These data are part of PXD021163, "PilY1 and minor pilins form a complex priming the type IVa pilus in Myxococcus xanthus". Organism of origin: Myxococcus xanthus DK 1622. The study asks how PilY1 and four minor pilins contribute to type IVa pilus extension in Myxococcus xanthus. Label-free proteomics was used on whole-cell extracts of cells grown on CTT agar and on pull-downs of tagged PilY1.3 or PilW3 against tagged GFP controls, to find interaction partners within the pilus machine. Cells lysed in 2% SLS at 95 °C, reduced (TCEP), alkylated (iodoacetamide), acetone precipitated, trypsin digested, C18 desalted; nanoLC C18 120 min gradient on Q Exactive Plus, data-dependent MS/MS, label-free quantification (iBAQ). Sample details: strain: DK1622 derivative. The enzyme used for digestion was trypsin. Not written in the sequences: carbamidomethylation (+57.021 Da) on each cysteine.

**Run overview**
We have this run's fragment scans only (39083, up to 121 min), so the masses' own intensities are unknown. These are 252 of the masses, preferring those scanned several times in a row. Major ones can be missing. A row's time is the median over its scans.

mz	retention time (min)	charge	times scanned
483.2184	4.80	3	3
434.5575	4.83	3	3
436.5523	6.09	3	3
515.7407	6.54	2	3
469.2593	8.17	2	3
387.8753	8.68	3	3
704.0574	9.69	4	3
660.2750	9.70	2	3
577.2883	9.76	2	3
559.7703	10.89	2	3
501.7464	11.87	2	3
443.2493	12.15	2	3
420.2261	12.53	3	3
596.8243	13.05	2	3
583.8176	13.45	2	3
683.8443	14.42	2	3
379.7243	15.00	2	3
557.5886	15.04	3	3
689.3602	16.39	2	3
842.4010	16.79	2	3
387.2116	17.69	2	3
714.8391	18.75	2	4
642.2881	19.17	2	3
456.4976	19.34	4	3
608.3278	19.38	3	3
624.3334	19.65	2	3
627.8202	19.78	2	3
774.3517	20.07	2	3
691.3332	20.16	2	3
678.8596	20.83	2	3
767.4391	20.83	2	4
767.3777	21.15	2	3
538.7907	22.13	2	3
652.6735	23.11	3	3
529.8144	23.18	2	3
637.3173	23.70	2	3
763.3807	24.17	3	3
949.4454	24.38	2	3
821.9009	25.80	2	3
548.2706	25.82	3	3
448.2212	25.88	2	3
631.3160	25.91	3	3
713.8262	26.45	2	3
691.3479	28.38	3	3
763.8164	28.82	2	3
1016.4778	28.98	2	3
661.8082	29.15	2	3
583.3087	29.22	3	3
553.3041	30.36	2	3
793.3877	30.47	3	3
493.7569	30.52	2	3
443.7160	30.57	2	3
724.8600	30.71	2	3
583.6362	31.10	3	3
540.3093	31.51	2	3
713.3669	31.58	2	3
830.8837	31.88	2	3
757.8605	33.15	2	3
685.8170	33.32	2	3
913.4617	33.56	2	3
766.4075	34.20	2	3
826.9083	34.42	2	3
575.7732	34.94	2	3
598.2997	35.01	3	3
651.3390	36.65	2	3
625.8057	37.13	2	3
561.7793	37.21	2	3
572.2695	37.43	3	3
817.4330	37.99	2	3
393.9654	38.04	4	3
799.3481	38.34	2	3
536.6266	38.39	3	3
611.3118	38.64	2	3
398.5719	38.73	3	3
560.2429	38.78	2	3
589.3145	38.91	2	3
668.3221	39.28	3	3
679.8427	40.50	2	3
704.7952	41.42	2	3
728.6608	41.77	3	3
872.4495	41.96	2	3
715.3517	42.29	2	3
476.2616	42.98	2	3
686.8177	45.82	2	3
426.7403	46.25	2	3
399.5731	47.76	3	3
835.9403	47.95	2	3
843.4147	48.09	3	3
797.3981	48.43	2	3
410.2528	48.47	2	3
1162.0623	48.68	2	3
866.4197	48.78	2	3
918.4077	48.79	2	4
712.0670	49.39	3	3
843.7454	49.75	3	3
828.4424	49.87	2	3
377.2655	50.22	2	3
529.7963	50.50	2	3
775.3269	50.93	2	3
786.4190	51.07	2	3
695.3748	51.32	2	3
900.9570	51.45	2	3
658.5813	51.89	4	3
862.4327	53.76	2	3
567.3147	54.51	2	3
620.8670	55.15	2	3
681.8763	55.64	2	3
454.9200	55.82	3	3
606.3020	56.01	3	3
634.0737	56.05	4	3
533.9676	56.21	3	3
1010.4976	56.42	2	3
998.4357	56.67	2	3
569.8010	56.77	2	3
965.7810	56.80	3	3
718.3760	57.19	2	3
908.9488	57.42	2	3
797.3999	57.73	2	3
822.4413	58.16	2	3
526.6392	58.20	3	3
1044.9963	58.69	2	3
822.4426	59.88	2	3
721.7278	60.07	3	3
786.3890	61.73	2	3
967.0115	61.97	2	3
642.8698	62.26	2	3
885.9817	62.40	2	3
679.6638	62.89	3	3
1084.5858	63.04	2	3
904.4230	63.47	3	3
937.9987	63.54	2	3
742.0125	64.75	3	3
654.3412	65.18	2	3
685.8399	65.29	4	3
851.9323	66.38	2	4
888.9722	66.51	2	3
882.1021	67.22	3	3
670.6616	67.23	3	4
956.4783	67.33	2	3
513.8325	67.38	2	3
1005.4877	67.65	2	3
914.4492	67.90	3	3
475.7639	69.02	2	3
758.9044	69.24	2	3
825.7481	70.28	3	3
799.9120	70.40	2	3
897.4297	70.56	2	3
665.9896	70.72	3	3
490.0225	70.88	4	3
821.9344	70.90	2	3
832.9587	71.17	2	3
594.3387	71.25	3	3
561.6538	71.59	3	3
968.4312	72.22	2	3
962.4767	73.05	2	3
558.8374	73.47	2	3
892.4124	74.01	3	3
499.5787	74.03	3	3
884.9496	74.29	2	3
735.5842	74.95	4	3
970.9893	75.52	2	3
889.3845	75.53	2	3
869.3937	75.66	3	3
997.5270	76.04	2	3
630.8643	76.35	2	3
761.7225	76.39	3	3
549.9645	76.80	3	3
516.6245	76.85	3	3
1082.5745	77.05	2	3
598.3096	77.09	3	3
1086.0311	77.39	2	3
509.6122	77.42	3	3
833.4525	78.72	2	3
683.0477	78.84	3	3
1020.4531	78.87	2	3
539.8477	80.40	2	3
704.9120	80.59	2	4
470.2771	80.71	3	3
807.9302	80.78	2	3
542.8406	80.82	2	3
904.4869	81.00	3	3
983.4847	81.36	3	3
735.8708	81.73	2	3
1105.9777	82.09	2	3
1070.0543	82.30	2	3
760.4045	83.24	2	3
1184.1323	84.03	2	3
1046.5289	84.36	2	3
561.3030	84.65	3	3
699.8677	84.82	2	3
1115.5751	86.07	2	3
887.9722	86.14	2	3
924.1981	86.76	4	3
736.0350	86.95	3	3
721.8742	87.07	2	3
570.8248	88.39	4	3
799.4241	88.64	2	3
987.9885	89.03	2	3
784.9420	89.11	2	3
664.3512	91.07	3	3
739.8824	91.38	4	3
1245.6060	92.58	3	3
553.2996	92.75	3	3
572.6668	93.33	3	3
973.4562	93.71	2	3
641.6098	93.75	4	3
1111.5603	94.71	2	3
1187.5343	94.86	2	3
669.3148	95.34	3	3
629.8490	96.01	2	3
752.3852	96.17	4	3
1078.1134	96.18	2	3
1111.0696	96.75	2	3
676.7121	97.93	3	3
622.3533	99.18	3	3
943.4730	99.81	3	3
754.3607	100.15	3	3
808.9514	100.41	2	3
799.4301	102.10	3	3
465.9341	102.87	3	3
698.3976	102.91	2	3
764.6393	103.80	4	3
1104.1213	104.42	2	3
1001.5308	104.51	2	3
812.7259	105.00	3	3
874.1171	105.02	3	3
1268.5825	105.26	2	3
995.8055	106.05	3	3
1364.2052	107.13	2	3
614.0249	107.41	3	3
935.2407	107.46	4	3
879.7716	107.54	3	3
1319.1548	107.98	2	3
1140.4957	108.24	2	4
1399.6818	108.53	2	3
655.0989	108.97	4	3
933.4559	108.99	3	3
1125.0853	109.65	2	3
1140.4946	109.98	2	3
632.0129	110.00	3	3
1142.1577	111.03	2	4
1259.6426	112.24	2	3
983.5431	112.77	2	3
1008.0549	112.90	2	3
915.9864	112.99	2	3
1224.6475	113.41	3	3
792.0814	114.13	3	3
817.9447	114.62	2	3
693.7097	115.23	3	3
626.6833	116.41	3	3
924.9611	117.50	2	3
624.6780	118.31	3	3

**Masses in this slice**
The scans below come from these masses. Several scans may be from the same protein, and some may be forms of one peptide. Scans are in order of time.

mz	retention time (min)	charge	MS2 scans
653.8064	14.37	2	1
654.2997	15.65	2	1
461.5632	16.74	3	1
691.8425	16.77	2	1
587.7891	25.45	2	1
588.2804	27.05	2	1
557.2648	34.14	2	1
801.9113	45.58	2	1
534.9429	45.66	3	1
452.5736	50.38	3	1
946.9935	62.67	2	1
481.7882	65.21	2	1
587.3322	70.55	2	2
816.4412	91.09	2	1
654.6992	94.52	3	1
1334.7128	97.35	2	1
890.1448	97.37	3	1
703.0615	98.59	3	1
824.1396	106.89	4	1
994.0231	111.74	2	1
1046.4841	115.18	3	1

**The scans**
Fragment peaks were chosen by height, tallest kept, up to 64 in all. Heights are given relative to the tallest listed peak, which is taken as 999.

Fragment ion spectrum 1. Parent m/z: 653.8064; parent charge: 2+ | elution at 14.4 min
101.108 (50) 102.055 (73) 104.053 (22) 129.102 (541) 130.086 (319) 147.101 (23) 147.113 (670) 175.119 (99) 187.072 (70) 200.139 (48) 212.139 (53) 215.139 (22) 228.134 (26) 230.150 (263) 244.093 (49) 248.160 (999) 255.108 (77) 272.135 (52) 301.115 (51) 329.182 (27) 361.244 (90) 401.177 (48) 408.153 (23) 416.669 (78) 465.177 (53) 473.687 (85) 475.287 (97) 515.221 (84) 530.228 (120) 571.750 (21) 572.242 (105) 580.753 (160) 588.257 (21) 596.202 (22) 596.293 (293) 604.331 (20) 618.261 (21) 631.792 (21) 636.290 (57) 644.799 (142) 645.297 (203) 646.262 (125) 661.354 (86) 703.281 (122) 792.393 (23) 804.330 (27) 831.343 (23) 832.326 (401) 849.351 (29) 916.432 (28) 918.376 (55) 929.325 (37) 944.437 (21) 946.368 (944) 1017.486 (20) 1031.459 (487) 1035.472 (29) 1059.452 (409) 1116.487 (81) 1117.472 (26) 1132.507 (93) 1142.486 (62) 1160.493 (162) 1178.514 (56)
Ion assignments:
248.160 → y2
946.368 → b8
147.113 → y1
129.102 → y1-H2O
1031.459 → a9
1059.452 → b9
832.326 → b7
130.086 → y1-NH3
596.293 → y10++
230.150 → y2-H2O
645.297 → precursor-NH3++
1160.493 → b10
580.753 → b10++
644.799 → precursor-H2O++
646.262 → b5
703.281 → b6
530.228 → b9++
572.242 → b10-NH3++
475.287 → y4
1132.507 → a10
361.244 → y3
661.354 → y6
473.687 → b8++
515.221 → b4
416.669 → b7++
255.108 → b2-NH3
102.055 → immonium E
187.072 → GE internal
1142.486 → b10-H2O
918.376 → a8
465.177 → b8-NH3++
272.135 → b2
301.115 → GEN internal
101.108 → immonium K
244.093 → EN internal
200.139 → NI-CO internal
401.177 → b3
1035.472 → y9
804.330 → a7
329.182 → NIT internal
228.134 → NI internal
792.393 → y7
408.153 → b7-NH3++
104.053 → immonium M
215.139 → IT internal
571.750 → b10-H2O++
604.331 → y5
Candidate peptides:
* DRENMGENITK - confident

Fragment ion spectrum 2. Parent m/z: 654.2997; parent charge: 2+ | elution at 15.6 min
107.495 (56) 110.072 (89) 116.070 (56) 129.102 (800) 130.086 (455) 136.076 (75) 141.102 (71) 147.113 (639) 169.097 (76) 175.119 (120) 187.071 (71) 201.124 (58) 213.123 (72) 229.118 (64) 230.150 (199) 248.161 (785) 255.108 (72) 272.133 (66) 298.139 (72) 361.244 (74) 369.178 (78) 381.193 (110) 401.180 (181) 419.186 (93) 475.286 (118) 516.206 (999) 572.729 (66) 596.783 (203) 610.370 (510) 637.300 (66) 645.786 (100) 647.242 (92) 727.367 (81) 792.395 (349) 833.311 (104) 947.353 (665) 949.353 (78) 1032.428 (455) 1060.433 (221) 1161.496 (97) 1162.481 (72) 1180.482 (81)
Compared with scan 1, this peptide measures about 0.99 Da heavier. The peaks in common include scan 1's b2, b3, y1, y2, y3, y4 and y7. Shifted by that mass: that scan's b4 to 516.206, b5 to 647.242, b7 to 833.311, b8 to 947.353, b9 to 1060.433.
Ion assignments:
516.206 → b4
129.102 → y1-H2O
248.161 → y2
947.353 → b8
147.113 → y1
130.086 → y1-NH3
792.395 → y7
1060.433 → b9
596.783 → y10++
230.150 → y2-H2O
401.180 → b3
475.286 → y4
833.311 → b7
645.786 → precursor-NH3++
1161.496 → b10
647.242 → b5
361.244 → y3
255.108 → b2-NH3
187.071 → GE internal
272.133 → b2
572.729 → b10-NH3++
Candidate peptides:
* DREN(+0.98)MGENITK - confident

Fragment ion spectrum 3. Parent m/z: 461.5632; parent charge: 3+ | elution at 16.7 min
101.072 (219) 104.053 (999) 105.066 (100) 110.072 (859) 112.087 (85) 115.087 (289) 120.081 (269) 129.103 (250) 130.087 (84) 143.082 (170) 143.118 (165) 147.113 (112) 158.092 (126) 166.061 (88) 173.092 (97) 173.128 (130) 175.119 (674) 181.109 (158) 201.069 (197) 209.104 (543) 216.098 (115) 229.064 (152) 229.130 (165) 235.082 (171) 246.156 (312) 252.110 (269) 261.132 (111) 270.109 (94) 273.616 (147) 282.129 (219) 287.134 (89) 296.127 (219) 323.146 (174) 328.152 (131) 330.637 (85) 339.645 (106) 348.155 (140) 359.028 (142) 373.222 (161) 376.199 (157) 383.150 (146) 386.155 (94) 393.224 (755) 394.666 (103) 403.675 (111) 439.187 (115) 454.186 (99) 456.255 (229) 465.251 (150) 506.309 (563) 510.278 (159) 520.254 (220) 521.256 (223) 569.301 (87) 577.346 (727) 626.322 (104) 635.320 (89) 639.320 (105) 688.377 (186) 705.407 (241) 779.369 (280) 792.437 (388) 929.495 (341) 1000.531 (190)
Ion assignments:
104.053 → immonium M
110.072 → immonium H
393.224 → y3
577.346 → y5
175.119 → y1
506.309 → y4
209.104 → HA internal
792.437 → y7
929.495 → y8
246.156 → y2
120.081 → immonium F
252.110 → NH internal
705.407 → y6
296.127 → b5++
101.072 → immonium Q
1000.531 → y9
688.377 → y6-NH3
323.146 → NHA internal
229.130 → y2-NH3
181.109 → HA-CO internal
376.199 → y3-NH3
229.064 → b2-NH3
465.251 → y8++
383.150 → b3
158.092 → y1-NH3
439.187 → b8++
216.098 → SQ internal
403.675 → b7++
339.645 → b6++
626.322 → y11++
394.666 → b7-H2O++
454.186 → b4
287.134 → SQA internal
569.301 → y10++
330.637 → b6-H2O++
112.087 → immonium R-NH3
Candidate peptides:
* MNHAHSQALFAR - confident

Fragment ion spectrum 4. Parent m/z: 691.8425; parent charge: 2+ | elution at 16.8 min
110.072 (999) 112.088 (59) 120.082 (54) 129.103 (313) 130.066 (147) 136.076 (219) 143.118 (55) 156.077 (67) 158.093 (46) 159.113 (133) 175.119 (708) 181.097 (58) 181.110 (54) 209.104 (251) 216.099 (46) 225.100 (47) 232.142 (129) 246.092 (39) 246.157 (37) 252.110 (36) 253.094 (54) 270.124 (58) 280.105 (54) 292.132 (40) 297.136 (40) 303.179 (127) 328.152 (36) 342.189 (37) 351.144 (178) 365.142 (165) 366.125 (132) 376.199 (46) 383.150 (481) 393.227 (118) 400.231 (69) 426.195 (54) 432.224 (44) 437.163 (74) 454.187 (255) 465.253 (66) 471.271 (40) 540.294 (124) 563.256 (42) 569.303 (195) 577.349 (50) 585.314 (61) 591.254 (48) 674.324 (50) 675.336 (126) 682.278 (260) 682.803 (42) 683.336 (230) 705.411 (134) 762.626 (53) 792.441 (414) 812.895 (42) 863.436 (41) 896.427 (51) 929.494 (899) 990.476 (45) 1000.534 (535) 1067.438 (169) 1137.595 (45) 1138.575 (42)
Same neutral mass as scan 3, at another charge and at about the same time. The peaks in common include that scan's y3, y5, y6, y7, y8, y8++, y9 and y10++.
Ion assignments:
110.072 → immonium H
929.494 → y8
175.119 → y1
1000.534 → y9
383.150 → b3
792.441 → y7
454.187 → b4
209.104 → HA internal
683.336 → precursor-NH3++
569.303 → y10++
365.142 → b3-H2O
705.411 → y6
366.125 → b3-NH3
393.227 → y3
437.163 → b4-NH3
465.253 → y8++
112.088 → immonium R-NH3
120.082 → immonium F
426.195 → a4
181.110 → HA-CO internal
577.349 → y5
591.254 → b5
225.100 → HS internal
216.099 → SQ internal
376.199 → y3-NH3
158.093 → y1-NH3
990.476 → b9
1137.595 → y10
563.256 → a5
246.092 → b2
246.157 → y2
252.110 → NH internal
Candidate peptides:
* MNHAHSQALFAR - confident

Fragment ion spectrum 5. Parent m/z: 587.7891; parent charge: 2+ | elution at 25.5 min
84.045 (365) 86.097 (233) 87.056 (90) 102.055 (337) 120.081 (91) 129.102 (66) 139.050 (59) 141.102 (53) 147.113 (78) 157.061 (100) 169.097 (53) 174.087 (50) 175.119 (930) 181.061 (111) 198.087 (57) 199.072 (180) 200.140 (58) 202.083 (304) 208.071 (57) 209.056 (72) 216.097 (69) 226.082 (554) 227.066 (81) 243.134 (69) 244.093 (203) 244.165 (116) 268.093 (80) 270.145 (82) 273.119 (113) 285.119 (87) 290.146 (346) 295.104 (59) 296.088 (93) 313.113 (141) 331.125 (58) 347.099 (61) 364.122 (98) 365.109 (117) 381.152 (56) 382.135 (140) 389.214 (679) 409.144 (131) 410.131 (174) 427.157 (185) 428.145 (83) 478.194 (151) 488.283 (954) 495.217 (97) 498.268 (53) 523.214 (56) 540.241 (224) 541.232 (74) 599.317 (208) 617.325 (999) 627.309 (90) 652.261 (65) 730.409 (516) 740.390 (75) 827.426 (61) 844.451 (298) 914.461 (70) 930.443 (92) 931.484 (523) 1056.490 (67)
Ion assignments:
617.325 → y5
488.283 → y4
175.119 → y1
389.214 → y3
226.082 → b2-H2O
931.484 → y8
730.409 → y6
84.045 → immonium E-H2O
290.146 → y2
102.055 → a1
202.083 → NS internal
844.451 → y7
86.097 → immonium L/I
540.241 → b5-H2O
599.317 → y5-H2O
244.093 → b2
427.157 → b4-H2O
313.113 → b3-H2O
273.119 → y2-NH3
87.056 → immonium N
428.145 → b4-NH3
227.066 → b2-NH3
914.461 → y8-NH3
216.097 → a2
243.134 → LE internal
827.426 → y7-NH3
331.125 → b3
174.087 → NS-CO internal
Candidate peptides:
* ENSNLEVVDR - confident

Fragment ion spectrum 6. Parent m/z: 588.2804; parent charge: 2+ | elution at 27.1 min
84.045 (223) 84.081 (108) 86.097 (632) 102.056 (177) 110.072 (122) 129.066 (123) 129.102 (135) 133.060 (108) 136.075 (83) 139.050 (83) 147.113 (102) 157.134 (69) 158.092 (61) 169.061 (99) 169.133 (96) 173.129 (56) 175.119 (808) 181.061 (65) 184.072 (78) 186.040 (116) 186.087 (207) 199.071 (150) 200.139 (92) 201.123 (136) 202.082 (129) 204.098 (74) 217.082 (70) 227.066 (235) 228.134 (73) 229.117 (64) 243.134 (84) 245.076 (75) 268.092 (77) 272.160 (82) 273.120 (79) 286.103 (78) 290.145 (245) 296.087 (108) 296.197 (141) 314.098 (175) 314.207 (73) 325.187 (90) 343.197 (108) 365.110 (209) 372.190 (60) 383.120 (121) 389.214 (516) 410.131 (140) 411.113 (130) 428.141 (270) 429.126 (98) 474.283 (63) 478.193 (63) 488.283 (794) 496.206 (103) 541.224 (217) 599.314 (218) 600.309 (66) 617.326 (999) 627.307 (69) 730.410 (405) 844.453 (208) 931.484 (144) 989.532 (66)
Relative to scan 5, this peptide measures about 0.98 Da heavier. Shared peaks include that scan's y1, y2, y3, y4, y5, y6, y7 and y8. Moved by the same mass: scan 5's b2 to 245.076.
Ion assignments:
617.326 → y5
175.119 → y1
488.283 → y4
86.097 → immonium L/I
389.214 → y3
730.410 → y6
428.141 → b4-H2O
290.145 → y2
227.066 → b2-H2O
84.045 → immonium E-H2O
599.314 → y5-H2O
541.224 → b5-H2O
844.453 → y7
102.056 → a1
314.098 → b3-H2O
931.484 → y8
201.123 → EV-CO internal
202.082 → SN internal
429.126 → b4-NH3
200.139 → NL-CO internal
243.134 → LE internal
273.120 → y2-NH3
184.072 → SN-H2O internal
245.076 → b2
228.134 → NL internal
217.082 → a2
229.117 → EV internal
158.092 → y1-NH3
372.190 → y3-NH3
Candidate peptides:
* EN(+0.98)SNLEVVDR - confident

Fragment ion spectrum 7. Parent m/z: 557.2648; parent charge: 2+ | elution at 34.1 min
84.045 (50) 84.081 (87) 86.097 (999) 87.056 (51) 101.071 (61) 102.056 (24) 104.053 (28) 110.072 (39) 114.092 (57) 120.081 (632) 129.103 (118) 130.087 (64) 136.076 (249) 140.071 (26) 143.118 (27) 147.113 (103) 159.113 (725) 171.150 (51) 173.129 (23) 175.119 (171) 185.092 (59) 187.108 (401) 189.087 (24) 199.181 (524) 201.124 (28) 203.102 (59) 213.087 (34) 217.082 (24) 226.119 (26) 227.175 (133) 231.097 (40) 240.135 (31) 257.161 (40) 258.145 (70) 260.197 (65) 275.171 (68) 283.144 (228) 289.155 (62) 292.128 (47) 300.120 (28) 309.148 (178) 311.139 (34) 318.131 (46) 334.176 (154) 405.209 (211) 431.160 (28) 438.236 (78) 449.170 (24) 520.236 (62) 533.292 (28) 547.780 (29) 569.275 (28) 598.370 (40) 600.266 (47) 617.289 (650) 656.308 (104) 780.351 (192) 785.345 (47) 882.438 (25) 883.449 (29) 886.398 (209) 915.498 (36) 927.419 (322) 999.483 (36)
Ion assignments:
159.113 → a2
617.289 → y5
120.081 → immonium F
187.108 → b2
927.419 → y7
136.076 → immonium Y
283.144 → FY-CO internal
405.209 → y3
780.351 → y6
309.148 → y5++
175.119 → y1
334.176 → b3
520.236 → y4
203.102 → TE-CO internal
185.092 → PD-CO internal
84.045 → immonium E-H2O
600.266 → y5-NH3
231.097 → TE internal
311.139 → FY internal
213.087 → PD internal
189.087 → DT-CO internal
217.082 → DT internal
102.056 → immonium E
Candidate peptides:
* SVFYPDTER - confident
Further peaks fit a co-eluting peptide: LLTESMYQK, 2+, precursor 556.79. Ions: y1 147.113, b2 227.175, y2 275.171, y3 438.236, y4 569.275, y5 656.308, y6 785.345, y7 886.398, y8 999.483

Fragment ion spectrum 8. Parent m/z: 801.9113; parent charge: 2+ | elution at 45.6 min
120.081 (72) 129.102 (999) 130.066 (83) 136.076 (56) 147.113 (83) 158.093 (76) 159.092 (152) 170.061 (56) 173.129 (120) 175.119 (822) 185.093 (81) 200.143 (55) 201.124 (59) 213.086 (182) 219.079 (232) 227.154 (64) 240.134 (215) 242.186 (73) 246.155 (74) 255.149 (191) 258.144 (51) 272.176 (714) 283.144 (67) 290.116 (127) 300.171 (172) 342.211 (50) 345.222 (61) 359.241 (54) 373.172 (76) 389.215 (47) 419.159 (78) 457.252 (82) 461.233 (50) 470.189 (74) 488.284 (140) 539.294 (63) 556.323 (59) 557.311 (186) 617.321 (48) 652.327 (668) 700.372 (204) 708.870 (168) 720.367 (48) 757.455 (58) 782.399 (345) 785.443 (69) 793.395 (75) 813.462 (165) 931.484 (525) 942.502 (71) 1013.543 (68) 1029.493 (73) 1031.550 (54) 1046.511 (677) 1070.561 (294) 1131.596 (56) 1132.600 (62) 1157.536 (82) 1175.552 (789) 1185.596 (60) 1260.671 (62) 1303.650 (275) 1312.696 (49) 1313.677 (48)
Relative to scan 6, the neutral mass is about 427.26 Da heavier. The peaks in common include that scan's y1, y3, y4, y5 and y8.
Ion assignments:
175.119 → y1
1175.552 → y10
272.176 → a2
1046.511 → y9
652.327 → y11++
931.484 → y8
1303.650 → y11
240.134 → KE-H2O internal
557.311 → b4
300.171 → b2
708.870 → y12++
159.092 → immonium W
488.284 → y4
1157.536 → y10-H2O
373.172 → KEN(+0.98) internal
158.093 → y1-NH3
793.395 → precursor-NH3++
242.186 → LK internal
1029.493 → y9-NH3
539.294 → b4-H2O
258.144 → KE internal
1313.677 → b11
617.321 → y5
389.215 → y3
Candidate peptides:
* WLKEN(+0.98)SNLEVVDR - confident

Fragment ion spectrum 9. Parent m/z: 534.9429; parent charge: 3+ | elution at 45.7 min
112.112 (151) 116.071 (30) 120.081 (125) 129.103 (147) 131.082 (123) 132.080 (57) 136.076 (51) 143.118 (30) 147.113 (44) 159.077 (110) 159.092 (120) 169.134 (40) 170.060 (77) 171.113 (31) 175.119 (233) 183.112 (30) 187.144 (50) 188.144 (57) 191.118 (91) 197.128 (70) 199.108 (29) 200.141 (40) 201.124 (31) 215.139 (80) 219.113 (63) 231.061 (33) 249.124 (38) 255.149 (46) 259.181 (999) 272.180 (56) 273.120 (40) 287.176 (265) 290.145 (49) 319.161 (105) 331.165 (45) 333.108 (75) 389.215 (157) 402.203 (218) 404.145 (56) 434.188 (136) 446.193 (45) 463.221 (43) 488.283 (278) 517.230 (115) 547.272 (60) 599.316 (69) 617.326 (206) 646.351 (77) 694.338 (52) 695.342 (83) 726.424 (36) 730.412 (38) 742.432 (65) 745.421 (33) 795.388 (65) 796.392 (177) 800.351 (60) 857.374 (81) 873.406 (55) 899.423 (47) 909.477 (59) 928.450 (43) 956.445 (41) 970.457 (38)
Ion assignments:
488.283 → y4
175.119 → y1
617.326 → y5
389.215 → y3
159.092 → immonium W
599.316 → y5-H2O
272.180 → a2
873.406 → b7
290.145 → y2
273.120 → y2-NH3
730.412 → y6
Candidate peptides:
* WLKENSN(+0.98)LEVVDR - possible
* WLKEN(+0.98)SNLEVVDR - possible
The fragments leave the site open.

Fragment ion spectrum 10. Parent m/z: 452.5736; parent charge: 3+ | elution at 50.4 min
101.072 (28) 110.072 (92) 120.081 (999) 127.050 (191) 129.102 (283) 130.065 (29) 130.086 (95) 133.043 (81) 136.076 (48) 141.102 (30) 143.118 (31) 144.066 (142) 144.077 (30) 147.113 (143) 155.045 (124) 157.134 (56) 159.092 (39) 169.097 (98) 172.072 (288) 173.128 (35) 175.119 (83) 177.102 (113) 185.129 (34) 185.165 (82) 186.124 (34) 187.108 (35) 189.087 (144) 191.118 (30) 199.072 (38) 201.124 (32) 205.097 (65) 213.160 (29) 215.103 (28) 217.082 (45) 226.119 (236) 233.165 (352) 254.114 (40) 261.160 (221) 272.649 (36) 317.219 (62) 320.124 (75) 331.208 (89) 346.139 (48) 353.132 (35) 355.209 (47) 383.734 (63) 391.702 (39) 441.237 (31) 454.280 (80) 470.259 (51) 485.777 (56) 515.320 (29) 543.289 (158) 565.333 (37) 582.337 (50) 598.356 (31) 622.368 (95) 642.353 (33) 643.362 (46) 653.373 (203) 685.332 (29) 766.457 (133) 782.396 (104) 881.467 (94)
Ion assignments:
120.081 → immonium F
233.165 → FL-CO internal
172.072 → b2
129.102 → y1-H2O
261.160 → FL internal
653.373 → y6
543.289 → y10++
147.113 → y1
766.457 → y7
155.045 → b2-NH3
177.102 → GF-CO internal
130.086 → y1-NH3
110.072 → immonium H
454.280 → y4
320.124 → DGF internal
205.097 → GF internal
383.734 → y7++
317.219 → y3
157.134 → LA-CO internal
485.777 → y9++
582.337 → y5
254.114 → b3-NH3
187.108 → VD-CO internal
185.129 → LA internal
144.077 → a2
685.332 → b7-H2O
101.072 → immonium Q
215.103 → VD internal
Candidate peptides:
* GNVDGFLAQHGLK - confident
Further peaks fit a co-eluting peptide: DTFIVCGPLHAK, 3+, precursor 453.24. Ions: b2 217.082, y3 355.209, y6 622.368, y7 782.396, y8 881.467

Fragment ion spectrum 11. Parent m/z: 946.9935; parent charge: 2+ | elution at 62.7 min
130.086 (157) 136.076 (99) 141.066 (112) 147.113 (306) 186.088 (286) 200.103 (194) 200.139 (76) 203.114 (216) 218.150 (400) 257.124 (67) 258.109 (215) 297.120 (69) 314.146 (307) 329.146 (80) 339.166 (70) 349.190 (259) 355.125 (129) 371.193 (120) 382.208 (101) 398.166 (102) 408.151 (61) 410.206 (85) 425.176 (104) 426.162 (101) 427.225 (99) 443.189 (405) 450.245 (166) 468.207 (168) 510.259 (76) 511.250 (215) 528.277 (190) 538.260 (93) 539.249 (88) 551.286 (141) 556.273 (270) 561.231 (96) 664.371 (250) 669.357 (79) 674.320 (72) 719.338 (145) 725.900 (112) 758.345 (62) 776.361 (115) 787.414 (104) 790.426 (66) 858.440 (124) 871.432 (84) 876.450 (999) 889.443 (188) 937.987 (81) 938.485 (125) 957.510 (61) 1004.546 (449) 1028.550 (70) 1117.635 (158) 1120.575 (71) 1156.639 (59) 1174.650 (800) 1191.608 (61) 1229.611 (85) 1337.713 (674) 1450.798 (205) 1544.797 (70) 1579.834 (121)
Ion assignments:
876.450 → y8
1174.650 → y11
1337.713 → y12
1004.546 → y9
443.189 → b5
218.150 → y2
314.146 → b4
147.113 → y1
186.088 → b3
556.273 → b6
349.190 → y3
664.371 → y6
258.109 → QE internal
1450.798 → y13
200.103 → AQ internal
528.277 → a6
889.443 → b9
1117.635 → y10
130.086 → y1-NH3
719.338 → b7
551.286 → y5
938.485 → precursor-NH3++
858.440 → y8-H2O
1579.834 → y14
371.193 → QEL internal
776.361 → b8
725.900 → y13++
425.176 → b5-H2O
426.162 → b5-NH3
136.076 → immonium Y
538.260 → b6-H2O
539.249 → b6-NH3
1229.611 → b12
871.432 → b9-H2O
937.987 → precursor-H2O++
329.146 → AQE internal
669.357 → y12++
200.139 → y2-H2O
1544.797 → b15
297.120 → b4-NH3
257.124 → GAQ internal
790.426 → y14++
758.345 → b8-H2O
1156.639 → y11-H2O
Candidate peptides:
* GGAQELYGLKPDLTTMAK - confident

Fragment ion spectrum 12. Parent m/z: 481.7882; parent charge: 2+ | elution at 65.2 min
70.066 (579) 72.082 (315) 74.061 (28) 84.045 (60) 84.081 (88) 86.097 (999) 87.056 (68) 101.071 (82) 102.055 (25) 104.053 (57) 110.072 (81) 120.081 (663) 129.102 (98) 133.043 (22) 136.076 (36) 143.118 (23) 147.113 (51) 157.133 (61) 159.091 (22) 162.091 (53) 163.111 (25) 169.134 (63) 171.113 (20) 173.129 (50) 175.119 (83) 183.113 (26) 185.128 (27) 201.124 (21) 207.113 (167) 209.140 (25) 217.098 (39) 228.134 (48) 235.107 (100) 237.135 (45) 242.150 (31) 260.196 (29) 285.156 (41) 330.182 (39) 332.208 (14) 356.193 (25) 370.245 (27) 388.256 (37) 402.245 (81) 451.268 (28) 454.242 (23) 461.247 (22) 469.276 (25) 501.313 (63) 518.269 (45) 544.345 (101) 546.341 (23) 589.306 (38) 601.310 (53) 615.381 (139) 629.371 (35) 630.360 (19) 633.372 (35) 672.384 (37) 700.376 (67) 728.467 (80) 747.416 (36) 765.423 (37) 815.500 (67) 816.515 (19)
Ion assignments:
86.097 → immonium L/I
120.081 → immonium F
72.082 → immonium V
207.113 → a2
615.381 → y6
544.345 → y5
235.107 → b2
129.102 → y1-H2O
84.081 → immonium K-NH3
101.071 → immonium Q
728.467 → y7
815.500 → y8
157.133 → LA-CO internal
84.045 → immonium Q-NH3
147.113 → y1
173.129 → SL-CO internal
228.134 → VQ internal
285.156 → GVQ internal
330.182 → b3-H2O
217.098 → b2-H2O
388.256 → y3
242.150 → QL internal
260.196 → y2
370.245 → y3-H2O
185.128 → LA internal
183.113 → SL-H2O internal
356.193 → AGVQ internal
201.124 → SL internal
Candidate peptides:
* FSLAGVQLK - confident
Further peaks fit a co-eluting peptide: SKVLAMILAGGAGTR, 3+, precursor 482.28. Ions: y1 175.119, y5 461.247, y6 518.269, y7 589.306, b6 630.360

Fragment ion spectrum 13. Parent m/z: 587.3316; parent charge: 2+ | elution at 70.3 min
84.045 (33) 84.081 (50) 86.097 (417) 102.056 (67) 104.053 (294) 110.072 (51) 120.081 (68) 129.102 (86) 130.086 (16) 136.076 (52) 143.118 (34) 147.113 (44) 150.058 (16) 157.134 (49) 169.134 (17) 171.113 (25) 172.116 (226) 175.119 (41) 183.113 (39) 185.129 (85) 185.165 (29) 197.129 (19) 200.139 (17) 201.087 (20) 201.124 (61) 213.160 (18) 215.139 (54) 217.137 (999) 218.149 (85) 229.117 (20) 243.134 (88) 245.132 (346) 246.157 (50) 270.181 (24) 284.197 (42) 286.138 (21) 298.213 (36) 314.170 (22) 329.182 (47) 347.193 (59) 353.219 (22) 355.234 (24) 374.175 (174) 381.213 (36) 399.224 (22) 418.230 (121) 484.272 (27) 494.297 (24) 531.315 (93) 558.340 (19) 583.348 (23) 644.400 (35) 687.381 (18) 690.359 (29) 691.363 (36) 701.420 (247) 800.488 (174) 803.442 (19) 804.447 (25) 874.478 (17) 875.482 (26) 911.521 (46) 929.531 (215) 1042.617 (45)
Ion assignments:
217.137 → a2
86.097 → immonium L/I
245.132 → b2
104.053 → immonium M
701.420 → y7
929.531 → y9
374.175 → b3
800.488 → y8
418.230 → y4
531.315 → y5
243.134 → LE internal
129.102 → y1-H2O
218.149 → y2
185.129 → LA internal
102.056 → immonium E
201.124 → y2-NH3
347.193 → y3
215.139 → LE-CO internal
84.081 → immonium K-NH3
157.134 → LA-CO internal
329.182 → y3-H2O
911.521 → y9-H2O
1042.617 → y10
147.113 → y1
284.197 → GLL internal
298.213 → LLA internal
644.400 → y6
143.118 → GL-CO internal
84.045 → immonium E-H2O
171.113 → GL internal
355.234 → GLLA internal
270.181 → VGL internal
399.224 → LEVG internal
314.170 → LAE internal
286.138 → EVG internal
229.117 → EV internal
201.087 → AE internal
200.139 → y2-H2O
130.086 → y1-NH3
Candidate peptides:
* MLEVGLLAEAK - confident

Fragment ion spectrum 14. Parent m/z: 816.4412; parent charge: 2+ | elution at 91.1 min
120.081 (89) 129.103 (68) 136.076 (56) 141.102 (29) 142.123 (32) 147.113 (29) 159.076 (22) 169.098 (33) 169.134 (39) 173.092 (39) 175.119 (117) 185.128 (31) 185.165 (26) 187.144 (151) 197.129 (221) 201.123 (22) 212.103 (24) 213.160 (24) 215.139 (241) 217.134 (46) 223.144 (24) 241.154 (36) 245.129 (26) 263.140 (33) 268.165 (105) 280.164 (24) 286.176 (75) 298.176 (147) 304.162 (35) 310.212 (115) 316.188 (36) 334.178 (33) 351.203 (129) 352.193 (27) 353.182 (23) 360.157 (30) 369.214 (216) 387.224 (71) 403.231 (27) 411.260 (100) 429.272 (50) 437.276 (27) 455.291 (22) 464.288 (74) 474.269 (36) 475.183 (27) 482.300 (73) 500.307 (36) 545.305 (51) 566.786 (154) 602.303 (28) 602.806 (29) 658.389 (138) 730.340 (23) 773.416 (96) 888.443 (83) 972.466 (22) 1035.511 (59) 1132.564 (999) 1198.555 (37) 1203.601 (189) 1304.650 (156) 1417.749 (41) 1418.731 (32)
Ion assignments:
1132.564 → y10
215.139 → b2
197.129 → b2-H2O
1203.601 → y11
1304.650 → y12
566.786 → y10++
187.144 → a2
298.176 → TLT-H2O internal
658.389 → y6
175.119 → y1
310.212 → b3-H2O
268.165 → LTA-H2O internal
411.260 → b4-H2O
773.416 → y7
120.081 → immonium F
888.443 → y8
286.176 → LTA internal
482.300 → b5-H2O
387.224 → TLTA internal
1035.511 → y9
545.305 → y5
429.272 → b4
217.134 → PF-CO internal
173.092 → TA internal
316.188 → TLT internal
500.307 → b5
474.269 → y4
304.162 → y2
169.098 → AP internal
185.128 → LA internal
360.157 → PFN(+0.98) internal
602.806 → y11++ isotope
141.102 → AP-CO internal
602.303 → y11++
403.231 → y3
475.183 → PFN(+0.98)D internal
245.129 → PF internal
Candidate peptides:
* LTLTAPFN(+0.98)DLAAVER - probable

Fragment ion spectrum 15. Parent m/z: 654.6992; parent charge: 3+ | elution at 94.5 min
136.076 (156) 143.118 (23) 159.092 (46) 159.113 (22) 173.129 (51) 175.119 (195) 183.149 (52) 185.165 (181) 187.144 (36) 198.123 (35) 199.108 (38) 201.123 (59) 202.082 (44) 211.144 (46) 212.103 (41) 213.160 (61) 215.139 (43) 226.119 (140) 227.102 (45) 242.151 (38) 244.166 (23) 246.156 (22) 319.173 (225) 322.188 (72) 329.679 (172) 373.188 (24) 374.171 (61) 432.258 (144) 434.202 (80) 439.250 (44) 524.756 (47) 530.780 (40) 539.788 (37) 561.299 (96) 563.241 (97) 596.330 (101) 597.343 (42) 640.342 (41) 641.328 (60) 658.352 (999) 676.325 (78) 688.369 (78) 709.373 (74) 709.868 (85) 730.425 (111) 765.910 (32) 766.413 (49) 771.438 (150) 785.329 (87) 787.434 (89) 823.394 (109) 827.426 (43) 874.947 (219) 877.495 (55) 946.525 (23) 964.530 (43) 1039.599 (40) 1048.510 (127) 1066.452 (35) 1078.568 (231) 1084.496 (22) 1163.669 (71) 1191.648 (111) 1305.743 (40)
Ion assignments:
658.352 → y6
1078.568 → b9
175.119 → y1
329.679 → y6++
136.076 → immonium Y
771.438 → y7
432.258 → y4
730.425 → b6
1191.648 → b10
596.330 → b10++
561.299 → y5
641.328 → y6-NH3
201.123 → SL internal
877.495 → b7
183.149 → LP-CO internal
173.129 → SL-CO internal
211.144 → LP internal
227.102 → PE internal
439.250 → b7++
202.082 → SN internal
964.530 → b8
640.342 → y6-H2O
530.780 → b9-H2O++
199.108 → PE-CO internal
539.788 → b9++
946.525 → b8-H2O
Candidate peptides:
* LRLPSYFSNLLPEGSLR - confident

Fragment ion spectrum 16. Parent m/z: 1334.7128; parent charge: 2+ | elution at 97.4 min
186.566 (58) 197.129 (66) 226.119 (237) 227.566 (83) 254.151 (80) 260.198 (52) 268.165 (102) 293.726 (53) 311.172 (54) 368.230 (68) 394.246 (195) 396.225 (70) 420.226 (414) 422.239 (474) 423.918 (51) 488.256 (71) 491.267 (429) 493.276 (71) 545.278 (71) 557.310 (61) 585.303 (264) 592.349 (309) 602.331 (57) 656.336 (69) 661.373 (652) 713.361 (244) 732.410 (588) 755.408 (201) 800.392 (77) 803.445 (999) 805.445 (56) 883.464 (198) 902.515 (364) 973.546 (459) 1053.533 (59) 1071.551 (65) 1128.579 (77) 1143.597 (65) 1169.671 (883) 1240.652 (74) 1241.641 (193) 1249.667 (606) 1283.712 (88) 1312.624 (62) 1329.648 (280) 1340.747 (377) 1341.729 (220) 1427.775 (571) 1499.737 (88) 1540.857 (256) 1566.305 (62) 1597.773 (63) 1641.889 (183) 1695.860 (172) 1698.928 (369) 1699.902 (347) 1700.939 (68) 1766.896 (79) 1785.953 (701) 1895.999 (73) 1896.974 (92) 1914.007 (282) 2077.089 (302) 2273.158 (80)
Ion assignments:
803.445 → y8
1169.671 → y12
1785.953 → y19
661.373 → y6
1249.667 → y26++
732.410 → y7
1427.775 → y15
422.239 → PAGPV internal
973.546 → y10
491.267 → y4
420.226 → y3
1340.747 → y14
1698.928 → y18
902.515 → y9
592.349 → b7
2077.089 → y21
1914.007 → y20
585.303 → PAGPVY internal
1540.857 → y16
226.119 → PAG internal
755.408 → b8
883.464 → b9
1241.641 → b13
1641.889 → y17
1695.860 → b18
268.165 → b3
1896.974 → y20-NH3
1499.737 → b16
1283.712 → y13
2273.158 → y23
254.151 → GPV internal
1766.896 → b19
1128.579 → b12
1240.652 → y26-H2O++
1895.999 → y20-H2O
493.276 → b6
396.225 → b5
368.230 → a5
197.129 → PV internal
311.172 → NPV internal
260.198 → y2
Candidate peptides:
* VAPAGPVYQSGTLSGNPVAVAAGLACLK - confident

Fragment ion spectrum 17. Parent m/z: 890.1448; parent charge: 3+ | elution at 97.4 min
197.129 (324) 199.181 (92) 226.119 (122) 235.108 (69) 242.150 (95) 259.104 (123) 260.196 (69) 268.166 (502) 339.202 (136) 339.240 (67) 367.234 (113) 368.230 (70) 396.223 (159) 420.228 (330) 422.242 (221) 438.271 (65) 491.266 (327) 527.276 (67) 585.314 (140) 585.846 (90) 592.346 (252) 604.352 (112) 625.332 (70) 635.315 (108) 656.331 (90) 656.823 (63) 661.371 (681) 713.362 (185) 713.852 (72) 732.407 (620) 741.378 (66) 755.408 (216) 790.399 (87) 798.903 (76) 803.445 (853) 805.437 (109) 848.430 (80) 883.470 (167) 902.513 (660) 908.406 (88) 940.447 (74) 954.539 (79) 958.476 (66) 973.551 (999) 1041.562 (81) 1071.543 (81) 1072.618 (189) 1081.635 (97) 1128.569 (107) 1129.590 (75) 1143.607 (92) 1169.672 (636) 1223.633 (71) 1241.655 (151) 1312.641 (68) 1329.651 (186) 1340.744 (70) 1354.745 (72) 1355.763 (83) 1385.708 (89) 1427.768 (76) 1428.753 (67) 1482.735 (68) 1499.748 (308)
The same neutral mass as scan 16, at another charge and at about the same time. Recurring here: that scan's y6, y7, y8, y9, y10, y12, y14 and y15.
Ion assignments:
973.551 → y10
803.445 → y8
661.371 → y6
902.513 → y9
1169.672 → y12
732.407 → y7
268.166 → b3
420.228 → y3
491.266 → y4
197.129 → PV internal
1499.748 → b16
592.346 → b7
422.242 → PAGPV internal
755.408 → b8
1072.618 → y11
883.470 → b9
396.223 → b5
1241.655 → b13
339.202 → b4
259.104 → SGN internal
226.119 → PAG internal
367.234 → PVAV internal
604.352 → y5
1128.569 → b12
242.150 → AVA internal
1385.708 → b15
1427.768 → y15
1223.633 → b13-H2O
368.230 → a5
1340.744 → y14
260.196 → y2
1482.735 → b16-NH3
438.271 → PVAVA internal
Candidate peptides:
* VAPAGPVYQSGTLSGNPVAVAAGLACLK - confident

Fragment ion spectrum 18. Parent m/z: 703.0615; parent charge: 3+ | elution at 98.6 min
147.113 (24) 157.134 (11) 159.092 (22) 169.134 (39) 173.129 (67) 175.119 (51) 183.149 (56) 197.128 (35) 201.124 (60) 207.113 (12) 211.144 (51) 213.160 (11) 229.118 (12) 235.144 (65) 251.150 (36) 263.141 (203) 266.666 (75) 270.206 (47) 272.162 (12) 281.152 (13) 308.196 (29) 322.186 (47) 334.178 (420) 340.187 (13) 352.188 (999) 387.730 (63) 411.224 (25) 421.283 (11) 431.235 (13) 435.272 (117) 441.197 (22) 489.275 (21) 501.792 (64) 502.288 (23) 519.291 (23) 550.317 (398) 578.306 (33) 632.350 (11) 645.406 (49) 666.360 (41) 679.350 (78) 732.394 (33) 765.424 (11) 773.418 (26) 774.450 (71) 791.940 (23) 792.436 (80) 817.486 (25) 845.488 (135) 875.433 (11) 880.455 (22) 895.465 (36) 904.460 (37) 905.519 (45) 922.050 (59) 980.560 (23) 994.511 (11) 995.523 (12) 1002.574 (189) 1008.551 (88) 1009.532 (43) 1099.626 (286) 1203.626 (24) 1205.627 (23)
Ion assignments:
550.317 → y9++
1099.626 → y9
1002.574 → y8
845.488 → b8
435.272 → b4
1008.551 → b9
792.436 → y6
679.350 → y5
266.666 → b5++
774.450 → b7
501.792 → y8++
387.730 → b7++
183.149 → LP-CO internal
175.119 → y1
211.144 → LP internal
645.406 → b6
322.186 → b3
905.519 → y7
251.150 → b2
578.306 → y4
308.196 → PPL internal
411.224 → PLEA internal
980.560 → a9
340.187 → PLE internal
431.235 → y3
421.283 → PPLL internal
Candidate peptides:
* HLALPLEAYPPLLTFQQR - confident

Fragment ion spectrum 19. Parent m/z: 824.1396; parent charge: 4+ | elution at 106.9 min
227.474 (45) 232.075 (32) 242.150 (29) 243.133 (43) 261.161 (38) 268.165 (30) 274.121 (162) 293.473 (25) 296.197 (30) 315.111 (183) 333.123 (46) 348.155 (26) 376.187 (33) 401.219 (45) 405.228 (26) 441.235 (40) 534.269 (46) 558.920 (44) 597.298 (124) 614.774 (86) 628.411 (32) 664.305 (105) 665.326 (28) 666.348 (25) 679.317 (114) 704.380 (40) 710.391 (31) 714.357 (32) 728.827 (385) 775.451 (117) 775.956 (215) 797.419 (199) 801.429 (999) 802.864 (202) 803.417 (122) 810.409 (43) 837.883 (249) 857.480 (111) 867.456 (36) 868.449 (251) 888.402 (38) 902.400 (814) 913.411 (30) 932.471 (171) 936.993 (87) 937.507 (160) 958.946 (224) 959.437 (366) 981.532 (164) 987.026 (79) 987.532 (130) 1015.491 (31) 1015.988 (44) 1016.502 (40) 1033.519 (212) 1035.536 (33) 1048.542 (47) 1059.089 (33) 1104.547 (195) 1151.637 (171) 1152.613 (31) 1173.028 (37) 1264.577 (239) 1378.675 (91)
Ion assignments:
801.429 → y7
902.400 → b17++
728.827 → b14++
837.883 → b16++
1264.577 → y11
958.946 → b18++
1033.519 → y9
1104.547 → y10
315.111 → CAT-H2O internal
932.471 → y8
274.121 → IC internal
679.317 → b7
664.305 → b13++
614.774 → b12++
534.269 → y4
333.123 → CAT internal
401.219 → y7++
1015.988 → b19++ isotope
558.920 → b16+++
243.133 → EL internal
810.409 → y14++
704.380 → y6
1016.502 → y9-NH3
1173.028 → b22-NH3++
376.187 → VEF internal
232.075 → CA internal
1015.491 → b19++
268.165 → PAV internal
913.411 → b9
405.228 → y3
348.155 → EFA internal
Candidate peptides:
* RGSSYGAPHADEVEFAELICATMPAVEMVR - confident

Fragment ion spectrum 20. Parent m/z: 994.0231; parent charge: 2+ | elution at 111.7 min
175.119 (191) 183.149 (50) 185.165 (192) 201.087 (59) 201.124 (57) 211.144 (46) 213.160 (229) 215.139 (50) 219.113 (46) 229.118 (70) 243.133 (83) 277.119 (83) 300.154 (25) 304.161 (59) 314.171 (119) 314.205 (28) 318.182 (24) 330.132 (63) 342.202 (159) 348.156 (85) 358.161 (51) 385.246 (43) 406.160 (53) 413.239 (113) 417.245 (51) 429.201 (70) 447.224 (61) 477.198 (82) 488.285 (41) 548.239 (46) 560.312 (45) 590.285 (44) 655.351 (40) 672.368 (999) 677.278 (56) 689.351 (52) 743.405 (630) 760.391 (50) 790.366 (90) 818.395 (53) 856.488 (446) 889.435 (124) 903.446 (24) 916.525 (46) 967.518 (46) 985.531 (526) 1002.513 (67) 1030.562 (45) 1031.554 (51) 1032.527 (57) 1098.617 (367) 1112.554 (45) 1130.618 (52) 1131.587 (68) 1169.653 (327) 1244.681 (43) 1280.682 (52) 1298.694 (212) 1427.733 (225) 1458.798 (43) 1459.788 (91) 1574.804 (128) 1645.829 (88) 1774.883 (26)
Ion assignments:
672.368 → y6
743.405 → y7
985.531 → y9
856.488 → y8
1098.617 → y10
1169.653 → y11
213.160 → b2
1427.733 → y13
1298.694 → y12
185.165 → a2
175.119 → y1
342.202 → b3
1574.804 → y14
889.435 → b8
314.171 → LEA internal
413.239 → b4
1645.829 → y15
348.156 → EAF internal
243.133 → LE internal
277.119 → FE internal
477.198 → EAFE internal
1002.513 → b9
330.132 → EEA internal
304.161 → y2
201.087 → EA internal
818.395 → b7
406.160 → FEE internal
1280.682 → y12-H2O
689.351 → b6
417.245 → y3
215.139 → LE-CO internal
219.113 → AF internal
967.518 → y9-H2O
560.312 → b5
385.246 → a4
488.285 → y4
314.205 → a3
1774.883 → y16
Candidate peptides:
* VLEAFEEALELAPSALER - confident

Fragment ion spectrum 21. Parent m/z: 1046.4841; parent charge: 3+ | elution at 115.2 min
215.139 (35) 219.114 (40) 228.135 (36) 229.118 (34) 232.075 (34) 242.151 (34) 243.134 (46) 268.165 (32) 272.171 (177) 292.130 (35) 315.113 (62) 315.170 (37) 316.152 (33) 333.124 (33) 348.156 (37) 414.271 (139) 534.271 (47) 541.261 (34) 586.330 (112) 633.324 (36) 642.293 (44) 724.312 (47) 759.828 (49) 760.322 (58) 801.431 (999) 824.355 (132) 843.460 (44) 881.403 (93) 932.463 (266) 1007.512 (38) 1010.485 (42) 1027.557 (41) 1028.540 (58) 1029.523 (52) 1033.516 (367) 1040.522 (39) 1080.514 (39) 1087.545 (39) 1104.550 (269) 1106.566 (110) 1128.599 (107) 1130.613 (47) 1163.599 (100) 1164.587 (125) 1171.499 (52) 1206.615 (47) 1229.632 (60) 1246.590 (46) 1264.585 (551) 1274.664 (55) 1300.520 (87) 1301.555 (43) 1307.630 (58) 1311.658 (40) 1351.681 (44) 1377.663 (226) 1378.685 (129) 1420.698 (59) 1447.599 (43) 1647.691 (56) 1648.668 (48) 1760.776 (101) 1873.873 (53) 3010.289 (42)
Against scan 19, the neutral mass is about 156.10 Da lighter. Recurring here: that scan's y4, y7, y8, y9, y10 and y11. Moved by the same mass, divided by the ion's charge: that scan's b16++ to 759.828 (b15++ here), b17++ to 824.355 (b16++ here).
Ion assignments:
801.431 → y7
1264.585 → y11
1033.516 → y9
1104.550 → y10
932.463 → y8
1377.663 → y12
824.355 → b16++
1760.776 → b17
1300.520 → b13
315.113 → CAT-H2O internal
1647.691 → b16
1873.873 → b18
1171.499 → b12
759.828 → b15++
534.271 → y4
724.312 → b14++
243.134 → EL internal
1246.590 → y11-H2O
1447.599 → b14
219.114 → FA internal
1087.545 → y10-NH3
348.156 → EFA internal
215.139 → EL-CO internal
292.130 → YGA internal
232.075 → CA internal
229.118 → EV internal
333.124 → CAT internal
268.165 → PAV internal
Candidate peptides:
* GSSYGAPHADEVEFAELICATMPAVEMVR - probable

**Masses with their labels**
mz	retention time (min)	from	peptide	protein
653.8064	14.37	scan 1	DRENMGENITK	Uncharacterized protein (Q1D005)
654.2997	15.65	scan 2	DREN(+0.98)MGENITK	Uncharacterized protein (Q1D005)
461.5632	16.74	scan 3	MNHAHSQALFAR	hemL
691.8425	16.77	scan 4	MNHAHSQALFAR	hemL
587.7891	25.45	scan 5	ENSNLEVVDR	Uncharacterized protein (Q1D005)
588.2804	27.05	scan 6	EN(+0.98)SNLEVVDR	Uncharacterized protein (Q1D005)
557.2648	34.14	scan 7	SVFYPDTER	Chalcone/stilbene synthase family protein (Q1CXW7)
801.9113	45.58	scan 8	WLKEN(+0.98)SNLEVVDR	Uncharacterized protein (Q1D005)
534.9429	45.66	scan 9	WLKENSN(+0.98)LEVVDR (site uncertain)	Uncharacterized protein (Q1D005)
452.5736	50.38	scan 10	GNVDGFLAQHGLK	Chalcone/stilbene synthase family protein (Q1CXW7)
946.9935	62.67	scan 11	GGAQELYGLKPDLTTMAK	hemL
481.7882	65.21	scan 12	FSLAGVQLK	HipA-like protein (Q1DG43)
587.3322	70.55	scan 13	MLEVGLLAEAK	hemL
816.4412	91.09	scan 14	LTLTAPFN(+0.98)DLAAVER	hemL
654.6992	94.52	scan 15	LRLPSYFSNLLPEGSLR	HipA-like protein (Q1DG43)
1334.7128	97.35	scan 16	VAPAGPVYQSGTLSGNPVAVAAGLACLK	hemL
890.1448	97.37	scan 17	VAPAGPVYQSGTLSGNPVAVAAGLACLK	hemL
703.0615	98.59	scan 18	HLALPLEAYPPLLTFQQR	Chalcone/stilbene synthase family protein (Q1CXW7)
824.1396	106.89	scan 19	RGSSYGAPHADEVEFAELICATMPAVEMVR	hemL
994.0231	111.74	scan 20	VLEAFEEALELAPSALER	Chalcone/stilbene synthase family protein (Q1CXW7)
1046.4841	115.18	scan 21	GSSYGAPHADEVEFAELICATMPAVEMVR	hemL

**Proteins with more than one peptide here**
- Scans 1, 2, 5, 6, 8 and 9: 3 peptides of Uncharacterized protein (MXAN_5881, Q1D005). These scans cover residues 24-47 of its 70 residues.
- Scans 3, 4, 11, 13, 14, 16, 17, 19 and 21: 7 peptides of Glutamate-1-semialdehyde 2,1-aminomutase (hemL, Q1DFA7). These scans cover residues 1-12, 83-112, 177-191, 250-267, 288-315 and 332-342 of its 431 residues.
- Scans 7, 10, 18 and 20: 4 peptides of Chalcone/stilbene synthase family protein (MXAN_6639, Q1CXW7). These scans cover residues 61-78, 225-233, 262-274 and 290-307 of its 360 residues.
- Scans 12 and 15: 2 peptides of HipA-like protein (MXAN_0097, Q1DG43). These scans cover residues 64-80 and 142-150 of its 409 residues.